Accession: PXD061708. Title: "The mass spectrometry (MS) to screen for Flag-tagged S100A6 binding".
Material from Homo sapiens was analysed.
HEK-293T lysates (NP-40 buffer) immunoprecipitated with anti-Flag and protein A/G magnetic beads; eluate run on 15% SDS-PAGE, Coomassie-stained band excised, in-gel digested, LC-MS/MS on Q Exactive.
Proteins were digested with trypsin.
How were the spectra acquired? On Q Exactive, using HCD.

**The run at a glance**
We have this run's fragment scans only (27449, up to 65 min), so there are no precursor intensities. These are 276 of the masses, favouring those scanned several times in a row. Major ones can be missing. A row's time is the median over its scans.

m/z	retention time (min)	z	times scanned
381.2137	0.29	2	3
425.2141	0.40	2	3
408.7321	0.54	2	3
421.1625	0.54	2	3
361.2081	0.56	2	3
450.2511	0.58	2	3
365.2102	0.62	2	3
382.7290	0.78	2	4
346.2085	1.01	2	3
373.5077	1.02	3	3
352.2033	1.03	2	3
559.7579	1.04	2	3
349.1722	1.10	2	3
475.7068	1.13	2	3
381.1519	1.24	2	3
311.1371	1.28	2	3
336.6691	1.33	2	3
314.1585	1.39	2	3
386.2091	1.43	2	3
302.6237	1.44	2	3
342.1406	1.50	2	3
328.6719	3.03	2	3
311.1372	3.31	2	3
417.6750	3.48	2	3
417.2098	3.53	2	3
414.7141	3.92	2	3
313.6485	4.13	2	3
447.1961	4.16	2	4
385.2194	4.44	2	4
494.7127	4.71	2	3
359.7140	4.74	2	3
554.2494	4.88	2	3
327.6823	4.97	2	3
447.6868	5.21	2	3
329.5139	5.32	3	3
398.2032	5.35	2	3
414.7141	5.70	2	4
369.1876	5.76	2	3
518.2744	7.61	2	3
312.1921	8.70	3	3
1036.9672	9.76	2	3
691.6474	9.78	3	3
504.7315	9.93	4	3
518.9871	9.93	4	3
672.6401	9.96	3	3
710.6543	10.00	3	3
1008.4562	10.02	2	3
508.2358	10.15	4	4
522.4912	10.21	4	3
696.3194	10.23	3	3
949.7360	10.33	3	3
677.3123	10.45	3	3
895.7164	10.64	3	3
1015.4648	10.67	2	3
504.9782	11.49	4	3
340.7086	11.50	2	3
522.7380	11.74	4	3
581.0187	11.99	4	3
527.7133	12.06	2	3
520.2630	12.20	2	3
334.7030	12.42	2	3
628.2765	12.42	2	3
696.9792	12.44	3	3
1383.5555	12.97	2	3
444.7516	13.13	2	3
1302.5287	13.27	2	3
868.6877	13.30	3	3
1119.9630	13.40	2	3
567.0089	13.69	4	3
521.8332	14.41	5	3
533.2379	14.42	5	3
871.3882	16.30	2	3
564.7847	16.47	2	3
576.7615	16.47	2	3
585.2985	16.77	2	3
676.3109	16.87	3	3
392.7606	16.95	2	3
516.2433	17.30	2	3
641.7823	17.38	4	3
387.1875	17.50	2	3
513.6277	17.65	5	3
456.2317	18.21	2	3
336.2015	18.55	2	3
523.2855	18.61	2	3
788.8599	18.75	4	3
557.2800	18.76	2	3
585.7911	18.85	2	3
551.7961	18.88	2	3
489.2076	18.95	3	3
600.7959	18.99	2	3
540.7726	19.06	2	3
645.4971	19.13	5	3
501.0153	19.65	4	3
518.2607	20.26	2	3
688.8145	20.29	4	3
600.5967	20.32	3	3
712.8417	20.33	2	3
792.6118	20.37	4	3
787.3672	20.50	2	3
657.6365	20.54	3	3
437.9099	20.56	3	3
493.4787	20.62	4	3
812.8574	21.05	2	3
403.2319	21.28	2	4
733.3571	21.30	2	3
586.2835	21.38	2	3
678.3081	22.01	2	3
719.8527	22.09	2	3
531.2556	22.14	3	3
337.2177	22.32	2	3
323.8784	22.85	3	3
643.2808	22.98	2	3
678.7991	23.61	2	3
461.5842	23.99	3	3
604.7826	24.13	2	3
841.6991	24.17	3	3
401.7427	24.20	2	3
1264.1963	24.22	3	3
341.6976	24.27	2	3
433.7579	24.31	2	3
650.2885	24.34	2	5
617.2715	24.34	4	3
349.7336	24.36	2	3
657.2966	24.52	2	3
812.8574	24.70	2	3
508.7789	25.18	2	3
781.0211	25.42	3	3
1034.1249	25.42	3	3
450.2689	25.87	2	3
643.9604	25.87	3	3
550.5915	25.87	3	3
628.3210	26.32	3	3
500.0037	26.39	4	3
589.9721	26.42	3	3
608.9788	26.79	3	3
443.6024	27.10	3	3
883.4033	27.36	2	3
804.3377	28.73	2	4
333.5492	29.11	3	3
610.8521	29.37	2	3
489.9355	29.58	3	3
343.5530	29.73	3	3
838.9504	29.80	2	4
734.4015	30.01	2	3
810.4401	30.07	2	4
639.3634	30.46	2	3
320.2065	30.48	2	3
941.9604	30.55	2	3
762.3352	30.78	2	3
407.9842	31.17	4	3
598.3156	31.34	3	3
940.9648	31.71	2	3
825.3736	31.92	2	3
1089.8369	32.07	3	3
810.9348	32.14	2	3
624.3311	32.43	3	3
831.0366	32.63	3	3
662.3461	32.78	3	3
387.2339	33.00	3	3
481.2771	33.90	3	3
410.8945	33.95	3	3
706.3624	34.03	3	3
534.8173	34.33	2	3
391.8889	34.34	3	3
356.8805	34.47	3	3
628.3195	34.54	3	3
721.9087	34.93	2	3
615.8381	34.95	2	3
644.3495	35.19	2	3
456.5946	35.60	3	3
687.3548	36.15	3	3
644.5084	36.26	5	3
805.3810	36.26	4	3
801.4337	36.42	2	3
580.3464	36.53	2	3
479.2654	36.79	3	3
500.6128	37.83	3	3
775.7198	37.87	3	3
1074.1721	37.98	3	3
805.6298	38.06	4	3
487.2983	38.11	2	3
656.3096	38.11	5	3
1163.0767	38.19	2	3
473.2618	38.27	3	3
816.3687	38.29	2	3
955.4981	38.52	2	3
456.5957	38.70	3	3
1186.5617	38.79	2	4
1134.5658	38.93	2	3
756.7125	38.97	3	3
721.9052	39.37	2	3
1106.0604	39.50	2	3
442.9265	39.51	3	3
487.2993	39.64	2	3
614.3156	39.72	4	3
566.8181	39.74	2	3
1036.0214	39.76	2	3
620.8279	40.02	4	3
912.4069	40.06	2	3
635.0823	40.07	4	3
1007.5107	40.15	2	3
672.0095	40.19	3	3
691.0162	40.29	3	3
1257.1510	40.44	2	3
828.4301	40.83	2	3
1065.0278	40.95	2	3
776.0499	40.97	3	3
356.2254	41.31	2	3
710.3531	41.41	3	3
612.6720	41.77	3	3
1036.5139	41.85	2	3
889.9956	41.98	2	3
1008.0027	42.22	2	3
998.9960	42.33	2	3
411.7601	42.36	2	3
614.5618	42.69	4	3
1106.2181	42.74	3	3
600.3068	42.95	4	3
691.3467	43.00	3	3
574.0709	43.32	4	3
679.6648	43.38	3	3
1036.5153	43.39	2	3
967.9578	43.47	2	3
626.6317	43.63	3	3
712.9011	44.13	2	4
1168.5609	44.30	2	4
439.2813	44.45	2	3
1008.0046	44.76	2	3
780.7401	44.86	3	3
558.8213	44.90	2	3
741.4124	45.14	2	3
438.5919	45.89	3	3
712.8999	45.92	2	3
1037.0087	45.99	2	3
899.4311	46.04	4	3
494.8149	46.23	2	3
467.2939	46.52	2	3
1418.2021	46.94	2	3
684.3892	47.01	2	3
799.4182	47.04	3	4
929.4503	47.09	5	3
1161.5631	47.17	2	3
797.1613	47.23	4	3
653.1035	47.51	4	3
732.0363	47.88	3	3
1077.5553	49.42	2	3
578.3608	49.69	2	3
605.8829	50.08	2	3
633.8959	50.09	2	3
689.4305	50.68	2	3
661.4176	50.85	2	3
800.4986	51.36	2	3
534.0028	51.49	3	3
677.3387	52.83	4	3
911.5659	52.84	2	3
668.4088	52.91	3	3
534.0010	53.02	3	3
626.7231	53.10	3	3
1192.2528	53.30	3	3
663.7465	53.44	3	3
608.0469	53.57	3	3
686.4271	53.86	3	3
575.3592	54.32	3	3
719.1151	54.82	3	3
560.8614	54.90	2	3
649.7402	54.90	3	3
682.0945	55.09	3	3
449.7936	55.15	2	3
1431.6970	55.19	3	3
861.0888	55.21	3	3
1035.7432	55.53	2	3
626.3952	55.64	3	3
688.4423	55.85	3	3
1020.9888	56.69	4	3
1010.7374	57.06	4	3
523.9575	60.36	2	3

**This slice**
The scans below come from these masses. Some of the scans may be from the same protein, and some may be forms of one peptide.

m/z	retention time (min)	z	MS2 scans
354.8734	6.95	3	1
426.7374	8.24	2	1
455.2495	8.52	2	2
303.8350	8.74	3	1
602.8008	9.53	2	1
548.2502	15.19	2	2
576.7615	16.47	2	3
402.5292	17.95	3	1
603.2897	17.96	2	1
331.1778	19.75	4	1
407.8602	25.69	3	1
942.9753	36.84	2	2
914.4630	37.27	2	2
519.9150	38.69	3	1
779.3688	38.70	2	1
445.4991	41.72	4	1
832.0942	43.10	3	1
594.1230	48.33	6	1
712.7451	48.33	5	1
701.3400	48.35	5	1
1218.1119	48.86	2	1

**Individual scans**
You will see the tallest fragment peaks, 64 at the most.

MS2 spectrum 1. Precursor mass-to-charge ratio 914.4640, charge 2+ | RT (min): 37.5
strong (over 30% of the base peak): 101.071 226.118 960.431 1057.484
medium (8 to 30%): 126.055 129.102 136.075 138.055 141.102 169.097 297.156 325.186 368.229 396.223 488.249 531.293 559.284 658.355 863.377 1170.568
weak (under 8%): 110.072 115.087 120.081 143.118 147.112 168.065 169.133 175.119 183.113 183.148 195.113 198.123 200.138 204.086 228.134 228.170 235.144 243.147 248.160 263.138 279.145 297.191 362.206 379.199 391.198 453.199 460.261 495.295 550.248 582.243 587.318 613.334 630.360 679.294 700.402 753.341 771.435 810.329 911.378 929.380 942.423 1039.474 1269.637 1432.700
Assigned peaks:
y1: 147.11
y2: 248.16
y3: 379.20
y7: 863.38
y8: 960.43
y9: 1057.48
y10: 1170.57
y11: 1269.64
y12: 1432.70
b2: 169.10
b3: 297.16
b4: 396.22
b5: 559.28
b6: 658.36
b7: 771.44
y1-H2O: 129.10
y8-H2O: 942.42
y9-H2O: 1039.47
b3-H2O: 279.15
a2: 141.10
a4: 368.23
a5: 531.29
a6: 630.36
int PP: 195.11
int PQ-CO: 198.12
int QV-CO: 200.14
int PQ: 226.12
int QV: 228.13
int VY-CO: 235.14
int VY: 263.14
int PQV: 325.19
int VYV: 362.21
int QVY: 391.20
int PPEE: 453.20
int PQVY: 488.25
int PPPEE: 550.25
int PQVYV: 587.32
int PPPEEE: 679.29
int PQVYVL: 700.40
imm. Q: 101.07
imm. Y: 136.08
Suggested sequence: APQVYVLPPPEEEMTK
Est. probability: 99%
Runners-up: n/a

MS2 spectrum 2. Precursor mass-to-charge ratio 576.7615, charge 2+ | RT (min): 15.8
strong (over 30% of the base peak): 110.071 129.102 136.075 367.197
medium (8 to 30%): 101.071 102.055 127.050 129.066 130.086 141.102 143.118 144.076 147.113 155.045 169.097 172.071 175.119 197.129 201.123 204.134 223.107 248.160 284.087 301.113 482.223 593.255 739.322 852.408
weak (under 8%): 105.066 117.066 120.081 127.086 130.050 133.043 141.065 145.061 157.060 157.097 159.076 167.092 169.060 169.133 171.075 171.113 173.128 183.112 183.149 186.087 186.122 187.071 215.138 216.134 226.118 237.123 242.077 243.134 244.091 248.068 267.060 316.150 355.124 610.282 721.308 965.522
Assigned peaks: no assignments
Suggested sequence: unassigned

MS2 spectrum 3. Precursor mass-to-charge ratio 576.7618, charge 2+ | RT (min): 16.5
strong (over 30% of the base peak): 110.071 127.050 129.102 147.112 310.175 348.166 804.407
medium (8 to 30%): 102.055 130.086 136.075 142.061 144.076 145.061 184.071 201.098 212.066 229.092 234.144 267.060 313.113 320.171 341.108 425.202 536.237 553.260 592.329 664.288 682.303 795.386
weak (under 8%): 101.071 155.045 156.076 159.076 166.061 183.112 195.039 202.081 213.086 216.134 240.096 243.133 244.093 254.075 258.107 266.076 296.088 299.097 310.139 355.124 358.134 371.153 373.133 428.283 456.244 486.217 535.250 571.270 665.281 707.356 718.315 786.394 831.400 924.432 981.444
Assigned peaks:
y1: 147.11
y2: 310.18
y3: 425.20
y4: 553.26
y5: 682.30
y6: 795.39
y7: 924.43
y8: 981.44
b2: 229.09
b3: 358.13
y1-H2O: 129.10
y1-NH3: 130.09
y4-H2O: 535.25
y4-NH3: 536.24
y5-H2O: 664.29
y5-NH3: 665.28
b2-NH3: 212.07
b3-NH3: 341.11
a1: 144.08
a2: 201.10
int EQD-H2O: 355.12
int EQD: 373.13
int LEQD: 486.22
imm. Q: 101.07
imm. E: 102.06
imm. Y: 136.08
Suggested sequence: [Carbamidomethyl]-NGELEQDYK
Est. probability: 80%
Runners-up: n/a

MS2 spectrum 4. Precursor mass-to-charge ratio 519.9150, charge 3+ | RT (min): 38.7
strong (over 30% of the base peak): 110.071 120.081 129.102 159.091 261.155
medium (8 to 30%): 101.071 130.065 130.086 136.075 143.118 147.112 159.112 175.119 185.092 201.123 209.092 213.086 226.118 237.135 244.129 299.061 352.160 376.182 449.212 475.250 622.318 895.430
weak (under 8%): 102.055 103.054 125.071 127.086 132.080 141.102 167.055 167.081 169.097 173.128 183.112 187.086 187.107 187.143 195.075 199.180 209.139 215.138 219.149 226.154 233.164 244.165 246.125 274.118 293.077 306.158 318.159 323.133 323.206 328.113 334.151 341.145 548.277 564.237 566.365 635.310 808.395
Assigned peaks:
y1: 147.11
y2: 261.16
y3: 376.18
y4: 475.25
y5: 622.32
y6: 808.40
y7: 895.43
b2: 213.09
b3: 328.11
b5: 564.24
y1-H2O: 129.10
y1-NH3: 130.09
y2-NH3: 244.13
b2-H2O: 195.08
a2: 185.09
int VS-CO: 159.11
int VS-H2O: 169.10
int VS: 187.11
int VH-CO: 209.14
int VH: 237.14
int SW-CO: 246.13
int SW: 274.12
int WF-CO: 306.16
int WF: 334.15
int DVH: 352.16
int PDVH: 449.21
int PDVHV: 548.28
int PDVHVS: 635.31
imm. H: 110.07
imm. F: 120.08
imm. W: 159.09
Suggested sequence: DPDVHVSWFVDNK
Est. probability: 99%
Runners-up: n/a

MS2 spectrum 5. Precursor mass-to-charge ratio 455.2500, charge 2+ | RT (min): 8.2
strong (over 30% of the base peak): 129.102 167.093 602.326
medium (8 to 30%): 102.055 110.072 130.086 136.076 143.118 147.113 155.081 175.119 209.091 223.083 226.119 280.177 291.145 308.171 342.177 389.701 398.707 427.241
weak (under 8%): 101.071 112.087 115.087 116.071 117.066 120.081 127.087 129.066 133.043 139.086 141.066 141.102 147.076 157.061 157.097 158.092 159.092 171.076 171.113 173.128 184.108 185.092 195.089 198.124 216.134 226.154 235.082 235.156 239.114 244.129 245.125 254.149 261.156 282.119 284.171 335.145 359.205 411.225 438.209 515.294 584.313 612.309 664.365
Assigned peaks:
y1: 175.12
y3: 359.21
y5: 515.29
y6: 602.33
y7++: 398.71
b2: 308.17
y1-NH3: 158.09
y2-NH3: 245.13
y3-NH3: 342.18
y6-H2O: 584.31
y7-H2O++: 389.70
a2: 280.18
int SGV-H2O: 226.12
int SGV: 244.13
int GVP: 254.15
int H[Carbamidomethyl]SGV: 438.21
imm. H: 110.07
imm. R-NH3: 112.09
Suggested sequence: LH[Carbamidomethyl]SGVPSR
Est. probability: 75%
Runners-up: n/a

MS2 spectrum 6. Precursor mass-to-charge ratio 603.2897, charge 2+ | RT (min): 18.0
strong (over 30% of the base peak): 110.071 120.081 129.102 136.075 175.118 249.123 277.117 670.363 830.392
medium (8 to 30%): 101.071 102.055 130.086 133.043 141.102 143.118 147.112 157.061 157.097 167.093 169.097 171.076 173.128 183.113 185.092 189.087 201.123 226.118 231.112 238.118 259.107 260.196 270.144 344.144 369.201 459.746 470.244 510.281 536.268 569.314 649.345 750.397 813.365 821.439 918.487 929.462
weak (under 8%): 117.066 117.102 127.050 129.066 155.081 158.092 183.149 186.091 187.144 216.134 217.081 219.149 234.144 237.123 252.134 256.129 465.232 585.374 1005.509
Assigned peaks:
y1: 175.12
y2: 369.20
y3: 470.24
y4: 569.31
y5: 670.36
y6: 830.39
y7: 929.46
y7++: 465.23
b2: 277.12
y1-NH3: 158.09
y6-NH3: 813.37
b2-H2O: 259.11
a1: 102.06
a2: 249.12
imm. H: 110.07
imm. F: 120.08
imm. C(cam): 133.04
Suggested sequence: EFVC[Carbamidomethyl]TVTH[Carbamidomethyl]R
Est. probability: 90%
Runners-up: n/a

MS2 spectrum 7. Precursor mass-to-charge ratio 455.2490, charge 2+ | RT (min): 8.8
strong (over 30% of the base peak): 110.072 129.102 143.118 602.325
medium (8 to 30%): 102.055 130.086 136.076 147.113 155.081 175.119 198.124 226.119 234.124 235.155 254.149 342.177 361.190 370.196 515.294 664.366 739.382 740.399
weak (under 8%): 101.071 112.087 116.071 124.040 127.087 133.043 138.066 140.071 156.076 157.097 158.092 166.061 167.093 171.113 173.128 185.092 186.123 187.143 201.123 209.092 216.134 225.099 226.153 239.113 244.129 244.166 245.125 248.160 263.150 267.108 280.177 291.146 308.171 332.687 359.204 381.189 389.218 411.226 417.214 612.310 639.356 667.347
Assigned peaks:
y1: 175.12
y3: 359.20
y5: 515.29
y6: 602.33
y7: 739.38
y7++: 370.20
b1: 171.11
b2: 308.17
y1-NH3: 158.09
y2-NH3: 245.13
y3-NH3: 342.18
y7-H2O++: 361.19
a1: 143.12
a2: 280.18
int GV-CO: 129.10
int GV: 157.10
int PS: 185.09
int HS: 225.10
int SGV-H2O: 226.12
int SGV: 244.13
int GVP: 254.15
int HSGV: 381.19
imm. H: 110.07
imm. R-NH3: 112.09
Suggested sequence: [Carbamidomethyl]-LHSGVPSR
Est. probability: 85%
Runners-up: n/a

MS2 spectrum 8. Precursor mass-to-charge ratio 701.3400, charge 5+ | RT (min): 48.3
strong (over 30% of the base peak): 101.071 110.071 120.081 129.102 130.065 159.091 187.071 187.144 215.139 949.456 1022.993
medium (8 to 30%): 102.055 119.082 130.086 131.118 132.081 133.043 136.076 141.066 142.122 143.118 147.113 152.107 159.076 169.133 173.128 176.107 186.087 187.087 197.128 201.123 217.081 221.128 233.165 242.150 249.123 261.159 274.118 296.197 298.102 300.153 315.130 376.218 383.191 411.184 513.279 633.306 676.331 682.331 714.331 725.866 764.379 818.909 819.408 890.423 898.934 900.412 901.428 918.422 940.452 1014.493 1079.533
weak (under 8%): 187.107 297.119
Assigned peaks:
y1: 147.11
y3: 376.22
y4: 513.28
y6: 764.38
y11++: 676.33
y12++: 725.87
y14++: 818.91
y15++: 898.93
y16++: 949.46
y16+++: 633.31
y17++: 1022.99
y17+++: 682.33
y18++: 1079.53
b2: 215.14
b8: 918.42
y1-H2O: 129.10
y1-NH3: 130.09
y15-NH3++: 890.42
y16-H2O++: 940.45
b2-H2O: 197.13
b3-H2O: 296.20
b7-H2O: 714.33
b8-H2O: 900.41
a2: 187.14
int GE-CO: 159.08
int TV-CO: 173.13
int QG: 186.09
int GE: 187.07
int SV: 187.11
int TV: 201.12
int DT: 217.08
int FT-CO: 221.13
int IF-CO: 233.17
int LQ: 242.15
int FT: 249.12
int IF: 261.16
int SW: 274.12
int QGE-H2O: 297.12
int GEI: 300.15
int QGE: 315.13
imm. Q: 101.07
imm. E: 102.06
imm. H: 110.07
imm. F: 120.08
imm. C(cam): 133.04
imm. W: 159.09
y14++ isotope: 819.41
Suggested sequence: LTVDTDSWLQGEIFTC[Carbamidomethyl]SVVHEALHNHHTQK
Est. probability: 90%
Runners-up: n/a

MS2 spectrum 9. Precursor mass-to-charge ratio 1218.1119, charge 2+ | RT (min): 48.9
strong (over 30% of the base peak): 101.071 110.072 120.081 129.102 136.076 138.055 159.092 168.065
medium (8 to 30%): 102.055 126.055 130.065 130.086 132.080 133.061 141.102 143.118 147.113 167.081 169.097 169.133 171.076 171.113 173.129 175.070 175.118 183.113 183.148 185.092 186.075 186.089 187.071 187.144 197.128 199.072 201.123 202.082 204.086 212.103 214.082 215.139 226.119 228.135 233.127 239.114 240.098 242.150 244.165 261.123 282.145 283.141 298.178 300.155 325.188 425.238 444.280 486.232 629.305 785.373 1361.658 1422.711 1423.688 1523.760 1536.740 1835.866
Assigned peaks:
y1: 147.11
y4: 444.28
y13: 1422.71
y14: 1536.74
y17: 1835.87
b2: 171.11
b3: 300.16
b4: 486.23
b7: 785.37
y1-H2O: 129.10
y1-NH3: 130.09
b3-H2O: 282.15
a2: 143.12
int INP: 325.19
imm. E: 102.06
imm. Y: 136.08
imm. W: 159.09
Suggested sequence: GLEWIGEINPDSSTINYTPSLK picked at isotope +1
Est. probability: 90%
Runners-up: n/a

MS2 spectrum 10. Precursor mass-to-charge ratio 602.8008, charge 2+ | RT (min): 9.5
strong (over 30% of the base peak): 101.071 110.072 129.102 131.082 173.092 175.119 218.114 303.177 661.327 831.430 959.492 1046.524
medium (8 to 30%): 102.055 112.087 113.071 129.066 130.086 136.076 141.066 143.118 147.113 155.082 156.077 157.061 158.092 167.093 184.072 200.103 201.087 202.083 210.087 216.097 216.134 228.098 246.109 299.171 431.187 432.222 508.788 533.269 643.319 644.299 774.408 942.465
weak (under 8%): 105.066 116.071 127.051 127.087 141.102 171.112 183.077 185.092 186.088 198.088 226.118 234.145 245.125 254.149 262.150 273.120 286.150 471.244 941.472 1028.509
Assigned peaks:
y1: 175.12
y2: 303.18
y5: 661.33
y6: 774.41
y7: 831.43
y8: 959.49
y9: 1046.52
b2: 246.11
b4: 431.19
y1-NH3: 158.09
y2-NH3: 286.15
y5-H2O: 643.32
y5-NH3: 644.30
y8-H2O: 941.47
y8-NH3: 942.47
y8-H2O++: 471.24
y9-H2O: 1028.51
b2-H2O: 228.10
a1: 131.08
a2: 218.11
int GL-CO: 143.12
int GL: 171.11
int QG: 186.09
int SQ-H2O: 198.09
int SQ: 216.10
int SQG: 273.12
int QGL: 299.17
imm. Q: 101.07
imm. E: 102.06
imm. R-NH3: 112.09
Suggested sequence: [Carbamidomethyl]-TSQGLETQQR
Est. probability: 80%
Runners-up: n/a
Source protein: Complement C3 (C3, Q2UVX4, Bos taurus), a common contaminant, if the peptide is right

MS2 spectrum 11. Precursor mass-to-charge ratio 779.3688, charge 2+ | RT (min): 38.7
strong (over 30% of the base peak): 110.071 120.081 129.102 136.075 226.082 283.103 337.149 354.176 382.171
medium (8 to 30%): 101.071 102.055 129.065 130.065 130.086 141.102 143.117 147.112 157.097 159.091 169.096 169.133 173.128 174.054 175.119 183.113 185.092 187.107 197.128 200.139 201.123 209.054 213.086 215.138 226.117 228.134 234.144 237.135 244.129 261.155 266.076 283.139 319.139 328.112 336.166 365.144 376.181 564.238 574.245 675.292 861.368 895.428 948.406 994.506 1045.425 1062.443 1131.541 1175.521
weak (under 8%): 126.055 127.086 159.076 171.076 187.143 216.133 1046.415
The same neutral mass as scan 4, at another charge and at about the same time. Recurring here: that scan's b2, b3, b5, y1, y2, y3 and y7.
Assigned peaks:
y1: 147.11
y2: 261.16
y3: 376.18
y7: 895.43
y8: 994.51
y9: 1131.54
b2: 213.09
b3: 328.11
b5: 564.24
y1-H2O: 129.10
y1-NH3: 130.09
y2-NH3: 244.13
a2: 185.09
imm. H: 110.07
imm. F: 120.08
imm. W: 159.09
Suggested sequence: DPDVHVSWFVDNK
Est. probability: 99%
Runners-up: n/a

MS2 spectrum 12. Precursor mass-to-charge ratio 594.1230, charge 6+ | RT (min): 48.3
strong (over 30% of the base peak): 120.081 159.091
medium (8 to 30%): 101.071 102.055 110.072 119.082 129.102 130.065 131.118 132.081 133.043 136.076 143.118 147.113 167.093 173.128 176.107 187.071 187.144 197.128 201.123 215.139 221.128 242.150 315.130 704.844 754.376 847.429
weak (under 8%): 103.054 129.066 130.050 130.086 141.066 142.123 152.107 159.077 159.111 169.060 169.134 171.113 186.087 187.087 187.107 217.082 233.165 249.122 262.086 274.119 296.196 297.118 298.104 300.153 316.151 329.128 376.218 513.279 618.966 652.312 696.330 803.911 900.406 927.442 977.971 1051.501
Assigned peaks:
y1: 147.11
y3: 376.22
y4: 513.28
y11++: 704.84
y12++: 754.38
y13++: 803.91
y14++: 847.43
y15++: 927.44
y16++: 977.97
y16+++: 652.31
y17++: 1051.50
b2: 215.14
y1-H2O: 129.10
y1-NH3: 130.09
y11-NH3++: 696.33
b2-H2O: 197.13
b3-H2O: 296.20
b8-H2O: 900.41
a2: 187.14
int GE-CO: 159.08
int SV-CO: 159.11
int GE-H2O: 169.06
int TV-CO: 173.13
int QG: 186.09
int GE: 187.07
int SV: 187.11
int TV: 201.12
int DT: 217.08
int FT-CO: 221.13
int LQ: 242.15
int FT: 249.12
int TC[Carbamidomethyl]: 262.09
int SW: 274.12
int QGE-H2O: 297.12
int GEI: 300.15
int QGE: 315.13
int TVD: 316.15
imm. Q: 101.07
imm. E: 102.06
imm. H: 110.07
imm. F: 120.08
imm. C(cam): 133.04
imm. W: 159.09
Suggested sequence: LTVDTDSWLQGEIFTC[Carbamidomethyl]SVVHEALHNH[Carbamidomethyl]HTQK
Est. probability: 10%
Runners-up: LTVDTDSWLQGEIFTC[Carbamidomethyl]SVVHEALH[Carbamidomethyl]NHHTQK, 10%; LTVDTDSWLQGEIFTC[Carbamidomethyl]SVVH[Carbamidomethyl]EALHNHHTQK, 10%
The doubt is over which residue is modified.

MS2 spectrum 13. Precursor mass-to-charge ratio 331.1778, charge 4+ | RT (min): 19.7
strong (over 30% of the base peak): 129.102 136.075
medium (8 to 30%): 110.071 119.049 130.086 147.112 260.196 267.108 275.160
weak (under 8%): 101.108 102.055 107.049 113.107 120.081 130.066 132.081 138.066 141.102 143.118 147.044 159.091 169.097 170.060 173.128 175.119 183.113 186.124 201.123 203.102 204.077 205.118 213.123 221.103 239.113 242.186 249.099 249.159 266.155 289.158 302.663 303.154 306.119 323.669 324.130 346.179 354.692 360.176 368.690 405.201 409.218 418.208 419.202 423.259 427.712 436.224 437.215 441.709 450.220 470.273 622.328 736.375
Assigned peaks:
y1: 147.11
y2: 260.20
y3: 423.26
b2: 267.11
b3: 324.13
b4: 437.22
b5: 622.33
b6: 736.38
b6++: 368.69
b7++: 450.22
y1-H2O: 129.10
y1-NH3: 130.09
y2-H2O: 242.19
b2-H2O: 249.10
b3-H2O: 306.12
b4-H2O: 419.20
b5-H2O++: 302.66
b5-NH3++: 303.15
b6-NH3++: 360.18
b7-NH3++: 441.71
a2: 239.11
a4: 409.22
int GLK[Carbamidomethyl]N: 470.27
imm. K: 101.11
imm. E: 102.06
imm. H: 110.07
imm. Y: 136.08
Suggested sequence: HEGLK[Carbamidomethyl]NYYLK
Est. probability: 90%
Runners-up: n/a

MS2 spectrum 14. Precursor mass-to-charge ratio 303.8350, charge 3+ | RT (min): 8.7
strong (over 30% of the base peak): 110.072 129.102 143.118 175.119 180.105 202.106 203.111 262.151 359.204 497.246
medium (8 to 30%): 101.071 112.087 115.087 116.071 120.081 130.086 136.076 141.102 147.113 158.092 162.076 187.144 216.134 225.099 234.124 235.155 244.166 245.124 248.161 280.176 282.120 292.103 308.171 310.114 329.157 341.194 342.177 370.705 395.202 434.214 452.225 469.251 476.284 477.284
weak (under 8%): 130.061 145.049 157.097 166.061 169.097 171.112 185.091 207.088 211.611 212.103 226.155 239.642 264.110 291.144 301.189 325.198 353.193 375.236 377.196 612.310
Same neutral mass as scan 7, in a different charge state and at about the same time. The peaks in common include that scan's b1, b2, y1 and y3.
Assigned peaks:
y1: 175.12
y2: 262.15
y3: 359.20
y3++: 180.11
b1: 171.11
b2: 308.17
b3: 395.20
b4: 452.23
y1-NH3: 158.09
y2-NH3: 245.12
y3-H2O: 341.19
y3-NH3: 342.18
b3-H2O: 377.20
b4-H2O: 434.21
a1: 143.12
a2: 280.18
int GV-CO: 129.10
int GV: 157.10
int PS: 185.09
int HS-H2O: 207.09
int HS: 225.10
int HSG-H2O: 264.11
int HSG: 282.12
imm. H: 110.07
imm. R-NH3: 112.09
Suggested sequence: [Carbamidomethyl]-LHSGVPSR
Est. probability: 80%
Runners-up: LH[Carbamidomethyl]SGVPSR, 10%
The doubt is over which residue is modified.

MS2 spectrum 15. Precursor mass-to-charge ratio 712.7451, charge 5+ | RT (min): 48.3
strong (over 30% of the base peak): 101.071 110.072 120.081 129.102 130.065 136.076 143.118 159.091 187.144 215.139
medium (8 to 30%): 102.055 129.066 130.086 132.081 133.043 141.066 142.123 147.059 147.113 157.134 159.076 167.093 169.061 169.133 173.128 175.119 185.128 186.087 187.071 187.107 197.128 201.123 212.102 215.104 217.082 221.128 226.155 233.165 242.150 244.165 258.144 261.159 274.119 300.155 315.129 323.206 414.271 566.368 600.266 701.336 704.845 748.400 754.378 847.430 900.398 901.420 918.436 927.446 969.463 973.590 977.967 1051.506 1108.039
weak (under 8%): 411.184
Assigned peaks:
y1: 147.11
y11++: 704.85
y12++: 754.38
y14++: 847.43
y15++: 927.45
y16++: 977.97
y17++: 1051.51
y17+++: 701.34
y18++: 1108.04
b2: 215.14
y1-H2O: 129.10
y1-NH3: 130.09
y2-NH3: 258.14
y16-NH3++: 969.46
b2-H2O: 197.13
a2: 187.14
int AL-CO: 157.13
int GE-CO: 159.08
int GE-H2O: 169.06
int TV-CO: 173.13
int AL: 185.13
int QG: 186.09
int GE: 187.07
int SV: 187.11
int TV: 201.12
int VD: 215.10
int DT: 217.08
int IF-CO: 233.17
int LQ: 242.15
int IF: 261.16
int SW: 274.12
int GEI: 300.16
int QGE: 315.13
imm. Q: 101.07
imm. E: 102.06
imm. H: 110.07
imm. F: 120.08
imm. C(cam): 133.04
imm. W: 159.09
Suggested sequence: LTVDTDSWLQGEIFTC[Carbamidomethyl]SVVHEALHNH[Carbamidomethyl]HTQK
Est. probability: 10%
Runners-up: LTVDTDSWLQGEIFTC[Carbamidomethyl]SVVHEALHNHH[Carbamidomethyl]TQK, 10%; LTVDTDSWLQGEIFTC[Carbamidomethyl]SVVHEALH[Carbamidomethyl]NHHTQK, 10%; LTVDTDSWLQGEIFTC[Carbamidomethyl]SVVH[Carbamidomethyl]EALHNHHTQK, 5%
The doubt is over which residue is modified.

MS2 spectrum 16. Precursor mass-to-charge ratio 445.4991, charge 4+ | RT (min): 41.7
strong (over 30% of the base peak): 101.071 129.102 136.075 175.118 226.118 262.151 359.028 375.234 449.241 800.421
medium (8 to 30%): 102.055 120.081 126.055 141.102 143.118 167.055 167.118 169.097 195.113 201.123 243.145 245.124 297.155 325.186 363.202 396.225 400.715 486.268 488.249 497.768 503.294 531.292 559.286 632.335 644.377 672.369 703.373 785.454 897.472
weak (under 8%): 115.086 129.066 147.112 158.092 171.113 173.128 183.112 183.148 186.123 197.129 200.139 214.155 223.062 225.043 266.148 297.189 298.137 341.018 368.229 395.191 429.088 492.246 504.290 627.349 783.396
Assigned peaks:
y1: 175.12
y2: 262.15
y3: 375.23
y4: 503.29
y5: 632.34
y6: 703.37
y7: 800.42
y7++: 400.72
y8: 897.47
y8++: 449.24
y9++: 497.77
b2: 169.10
b3: 297.16
b4: 396.23
b5: 559.29
b6: 672.37
b7: 785.45
y1-NH3: 158.09
y2-NH3: 245.12
y4-NH3: 486.27
y4-H2O++: 243.15
y7-NH3: 783.40
a2: 141.10
a4: 368.23
a5: 531.29
a6: 644.38
int PP-CO: 167.12
int LS-CO: 173.13
int LS-H2O: 183.11
int PP: 195.11
int LS: 201.12
int PQ: 226.12
int PPA: 266.15
int PAE: 298.14
int PQV: 325.19
int PPPA: 363.20
int PPAE: 395.19
int PQVY: 488.25
int PPPAE: 492.25
imm. Q: 101.07
imm. E: 102.06
imm. Y: 136.08
Suggested sequence: APQVYILPPPAEQLSR
Est. probability: 99%
Runners-up: n/a

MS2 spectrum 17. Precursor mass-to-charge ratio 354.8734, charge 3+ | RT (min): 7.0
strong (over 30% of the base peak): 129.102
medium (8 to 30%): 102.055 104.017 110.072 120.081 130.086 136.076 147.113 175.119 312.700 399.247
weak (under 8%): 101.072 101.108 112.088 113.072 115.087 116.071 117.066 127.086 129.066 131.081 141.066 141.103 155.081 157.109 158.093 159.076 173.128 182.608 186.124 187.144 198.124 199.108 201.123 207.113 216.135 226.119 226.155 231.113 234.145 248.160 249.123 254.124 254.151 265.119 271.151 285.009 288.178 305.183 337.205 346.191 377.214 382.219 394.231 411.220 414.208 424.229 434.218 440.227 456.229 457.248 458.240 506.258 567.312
Assigned peaks:
y1: 147.11
y2: 248.16
y3: 411.22
y5: 567.31
b3: 399.25
y1-H2O: 129.10
y1-NH3: 130.09
y2-NH3++: 116.07
b2-NH3: 226.12
b2-H2O++: 113.07
b3-NH3: 382.22
a1: 101.11
int PGV: 254.15
imm. R-NH3: 112.09
imm. Y: 136.08
Suggested sequence: KNRPGVYTK
Est. probability: 99%
Runners-up: n/a
Source protein: Trypsin-2 (PRSS2, P07478) (or a close relative)

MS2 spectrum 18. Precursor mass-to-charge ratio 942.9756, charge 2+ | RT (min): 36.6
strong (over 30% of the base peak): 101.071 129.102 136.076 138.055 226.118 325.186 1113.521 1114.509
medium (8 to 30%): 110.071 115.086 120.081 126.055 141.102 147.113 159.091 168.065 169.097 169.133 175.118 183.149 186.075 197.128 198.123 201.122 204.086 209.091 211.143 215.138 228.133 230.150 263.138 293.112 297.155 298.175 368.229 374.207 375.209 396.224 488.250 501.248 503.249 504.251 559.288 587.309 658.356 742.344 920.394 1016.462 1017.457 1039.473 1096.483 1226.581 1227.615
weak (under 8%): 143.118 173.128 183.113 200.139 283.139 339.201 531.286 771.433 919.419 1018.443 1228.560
Assigned peaks:
y1: 147.11
y7: 920.39
y8: 1017.46
y9: 1114.51
b2: 169.10
b3: 297.16
b4: 396.22
b5: 559.29
b6: 658.36
b7: 771.43
y1-H2O: 129.10
y2-H2O: 230.15
a2: 141.10
a4: 368.23
int PQV: 325.19
int PQVY: 488.25
imm. Q: 101.07
imm. Y: 136.08
Suggested sequence: APQVYVLPPPEEEM[Carbamidomethyl]TK
Est. probability: 25%
Runners-up: APQVYVLPPPEEE[Carbamidomethyl]MTK, 20%; APQVYVLPPPEE[Carbamidomethyl]EMTK, 15%; APQVYVLPPPE[Carbamidomethyl]EEMTK, 15%
The doubt is over which residue is modified.

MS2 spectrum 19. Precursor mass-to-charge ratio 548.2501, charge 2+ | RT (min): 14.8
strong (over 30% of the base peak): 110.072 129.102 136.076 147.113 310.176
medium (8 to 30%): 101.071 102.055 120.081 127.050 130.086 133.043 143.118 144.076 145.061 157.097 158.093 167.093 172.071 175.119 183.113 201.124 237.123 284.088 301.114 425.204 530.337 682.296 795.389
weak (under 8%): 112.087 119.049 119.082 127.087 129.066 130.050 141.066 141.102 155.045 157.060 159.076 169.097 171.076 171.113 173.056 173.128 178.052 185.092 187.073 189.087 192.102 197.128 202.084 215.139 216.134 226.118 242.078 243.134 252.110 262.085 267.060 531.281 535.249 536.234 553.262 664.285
Assigned peaks:
y1: 147.11
y2: 310.18
y3: 425.20
y4: 553.26
y6: 795.39
b2: 172.07
b3: 301.11
y1-H2O: 129.10
y1-NH3: 130.09
y4-H2O: 535.25
y4-NH3: 536.23
b2-NH3: 155.05
b3-NH3: 284.09
a2: 144.08
imm. Q: 101.07
imm. E: 102.06
imm. Y: 136.08
Suggested sequence: NGELEQDYK
Est. probability: 99%
Runners-up: n/a

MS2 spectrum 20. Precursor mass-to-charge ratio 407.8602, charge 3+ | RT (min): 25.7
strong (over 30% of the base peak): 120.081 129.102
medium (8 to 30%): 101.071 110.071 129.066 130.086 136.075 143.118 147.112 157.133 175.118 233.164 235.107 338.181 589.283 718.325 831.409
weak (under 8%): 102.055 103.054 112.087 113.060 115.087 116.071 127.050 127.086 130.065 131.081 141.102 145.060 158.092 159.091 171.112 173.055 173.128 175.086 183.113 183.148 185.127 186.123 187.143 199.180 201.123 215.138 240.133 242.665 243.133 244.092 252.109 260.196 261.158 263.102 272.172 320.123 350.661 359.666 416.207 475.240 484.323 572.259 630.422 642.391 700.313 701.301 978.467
Assigned peaks:
y1: 175.12
y2: 338.18
y3: 475.24
y4: 589.28
y5: 718.33
y5++: 359.67
y6: 831.41
y6++: 416.21
y7: 978.47
b2: 129.07
b3: 244.09
y1-NH3: 158.09
y4-NH3: 572.26
y5-H2O: 700.31
y5-NH3: 701.30
y5-H2O++: 350.66
a2: 101.07
int GD-CO: 145.06
int GD: 173.06
int LE-CO: 215.14
int FL-CO: 233.16
int DF-CO: 235.11
int LE: 243.13
int NH: 252.11
int FL: 261.16
int DF: 263.10
int GDF: 320.12
imm. E: 102.06
imm. H: 110.07
imm. R-NH3: 112.09
imm. F: 120.08
imm. Y: 136.08
Suggested sequence: AGDFLENHYR
Est. probability: 99%
Runners-up: n/a
Source protein: Complement C3 (C3, Q2UVX4, Bos taurus), a common contaminant

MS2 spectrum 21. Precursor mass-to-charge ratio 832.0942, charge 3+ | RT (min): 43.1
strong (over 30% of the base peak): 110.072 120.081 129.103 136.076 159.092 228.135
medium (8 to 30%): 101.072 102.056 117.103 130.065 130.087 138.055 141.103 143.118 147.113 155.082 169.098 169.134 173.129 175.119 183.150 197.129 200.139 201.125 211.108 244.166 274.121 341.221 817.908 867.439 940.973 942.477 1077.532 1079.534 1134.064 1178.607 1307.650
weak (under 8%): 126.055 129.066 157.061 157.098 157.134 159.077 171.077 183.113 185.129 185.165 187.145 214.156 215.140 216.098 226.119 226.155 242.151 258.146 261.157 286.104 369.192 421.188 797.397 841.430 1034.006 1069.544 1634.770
Assigned peaks:
y1: 175.12
y7: 841.43
y8: 942.48
y9: 1079.53
y10: 1178.61
y11: 1307.65
y14++: 817.91
y15++: 867.44
y16++: 940.97
y17++: 1034.01
y18++: 1077.53
y19++: 1134.06
b2: 228.14
b3: 341.22
b2-NH3: 211.11
a2: 200.14
int IS-CO: 173.13
int IS-H2O: 183.11
int IS: 201.13
int QI-CO: 214.16
int QI: 242.15
int SW: 274.12
int SWF: 421.19
imm. Q: 101.07
imm. E: 102.06
imm. H: 110.07
imm. F: 120.08
imm. W: 159.09
Suggested sequence: VQISWFVNNVEVHTAQTQTHR
Est. probability: 99%
Runners-up: n/a

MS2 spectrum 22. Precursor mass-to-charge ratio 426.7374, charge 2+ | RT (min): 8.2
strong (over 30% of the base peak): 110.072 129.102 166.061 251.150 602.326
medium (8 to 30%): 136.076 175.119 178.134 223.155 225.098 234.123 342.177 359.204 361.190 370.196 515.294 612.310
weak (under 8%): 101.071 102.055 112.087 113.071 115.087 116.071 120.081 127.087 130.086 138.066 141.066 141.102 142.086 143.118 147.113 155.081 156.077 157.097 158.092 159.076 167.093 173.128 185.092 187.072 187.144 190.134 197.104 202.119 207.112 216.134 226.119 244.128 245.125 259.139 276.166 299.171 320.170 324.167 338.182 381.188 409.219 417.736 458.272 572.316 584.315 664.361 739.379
Compared with scan 7, the neutral mass is about 57.02 Da lighter. Shared peaks include scan 7's y1, y3, y5, y6, y7 and y7++. Shifted by that mass: scan 7's b2 to 251.15.
Assigned peaks:
y1: 175.12
y3: 359.20
y4: 458.27
y5: 515.29
y6: 602.33
y7: 739.38
y7++: 370.20
b2: 251.15
b3: 338.18
y1-NH3: 158.09
y2-NH3: 245.13
y3-NH3: 342.18
y6-H2O: 584.32
y7-H2O++: 361.19
b3-H2O: 320.17
a2: 223.16
prec-H2O++: 417.74
int GV-CO: 129.10
int GV: 157.10
int PS: 185.09
int HS-CO: 197.10
int HS: 225.10
int SGV-H2O: 226.12
int SGV: 244.13
int HSGV: 381.19
imm. H: 110.07
imm. R-NH3: 112.09
Suggested sequence: LHSGVPSR
Est. probability: 99%
Runners-up: n/a

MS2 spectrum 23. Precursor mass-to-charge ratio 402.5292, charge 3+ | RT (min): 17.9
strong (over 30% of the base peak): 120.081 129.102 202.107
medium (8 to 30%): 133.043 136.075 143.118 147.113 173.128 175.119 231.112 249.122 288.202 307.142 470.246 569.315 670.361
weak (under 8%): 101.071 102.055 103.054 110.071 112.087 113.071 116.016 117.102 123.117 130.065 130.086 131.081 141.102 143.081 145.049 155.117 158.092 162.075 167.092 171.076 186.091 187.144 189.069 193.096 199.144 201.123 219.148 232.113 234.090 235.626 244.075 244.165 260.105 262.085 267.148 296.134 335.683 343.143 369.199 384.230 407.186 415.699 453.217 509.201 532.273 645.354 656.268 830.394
The same neutral mass as scan 6, at another charge and at about the same time. The peaks in common include that scan's y1, y2, y3, y4, y5 and y6.
Assigned peaks:
y1: 175.12
y2: 369.20
y3: 470.25
y3++: 235.63
y4: 569.32
y5: 670.36
y5++: 335.68
y6: 830.39
y6++: 415.70
y1-NH3: 158.09
y3-NH3: 453.22
y6-NH3++: 407.19
a1: 102.06
a2: 249.12
int TV-CO: 173.13
int TV: 201.12
int VC[Carbamidomethyl]-CO: 232.11
int C[Carbamidomethyl]T-CO: 234.09
int C[Carbamidomethyl]T-H2O: 244.08
int VC[Carbamidomethyl]: 260.11
int C[Carbamidomethyl]T: 262.09
int TH[Carbamidomethyl]: 296.13
imm. H: 110.07
imm. R-NH3: 112.09
imm. F: 120.08
imm. C(cam): 133.04
Suggested sequence: EFVC[Carbamidomethyl]TVTH[Carbamidomethyl]R
Est. probability: 90%
Runners-up: n/a

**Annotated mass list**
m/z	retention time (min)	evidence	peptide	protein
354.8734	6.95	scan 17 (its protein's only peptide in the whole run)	KNRPGVYTK	PRSS2 (or a close relative) (rests on one peptide)
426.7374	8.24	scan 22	LHSGVPSR	-
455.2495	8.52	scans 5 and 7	[Carbamidomethyl]-LHSGVPSR	-
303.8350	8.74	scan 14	[Carbamidomethyl]-LHSGVPSR (site uncertain)	-
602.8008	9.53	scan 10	[Carbamidomethyl]-TSQGLETQQR (uncertain)	C3 of Bos taurus, a contaminant, if the peptide is right
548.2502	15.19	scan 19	NGELEQDYK	-
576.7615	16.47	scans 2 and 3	[Carbamidomethyl]-NGELEQDYK (uncertain)	-
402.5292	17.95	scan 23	EFVC[Carbamidomethyl]TVTH[Carbamidomethyl]R	-
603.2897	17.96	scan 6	EFVC[Carbamidomethyl]TVTH[Carbamidomethyl]R	-
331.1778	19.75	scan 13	HEGLK[Carbamidomethyl]NYYLK	-
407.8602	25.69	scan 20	AGDFLENHYR	C3 of Bos taurus, a contaminant
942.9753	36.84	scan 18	APQVYVLPPPEEEM[Carbamidomethyl]TK (only a guess)	-
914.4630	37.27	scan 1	APQVYVLPPPEEEMTK	-
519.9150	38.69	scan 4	DPDVHVSWFVDNK	-
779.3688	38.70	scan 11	DPDVHVSWFVDNK	-
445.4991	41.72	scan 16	APQVYILPPPAEQLSR	-
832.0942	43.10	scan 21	VQISWFVNNVEVHTAQTQTHR	-
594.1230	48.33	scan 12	LTVDTDSWLQGEIFTC[Carbamidomethyl]SVVHEALHNH[Carbamidomethyl]HTQK (only a guess)	-
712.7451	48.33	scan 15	LTVDTDSWLQGEIFTC[Carbamidomethyl]SVVHEALHNH[Carbamidomethyl]HTQK (only a guess)	-
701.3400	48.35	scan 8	LTVDTDSWLQGEIFTC[Carbamidomethyl]SVVHEALHNHHTQK	-
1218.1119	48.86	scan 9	GLEWIGEINPDSSTINYTPSLK picked at isotope +1	-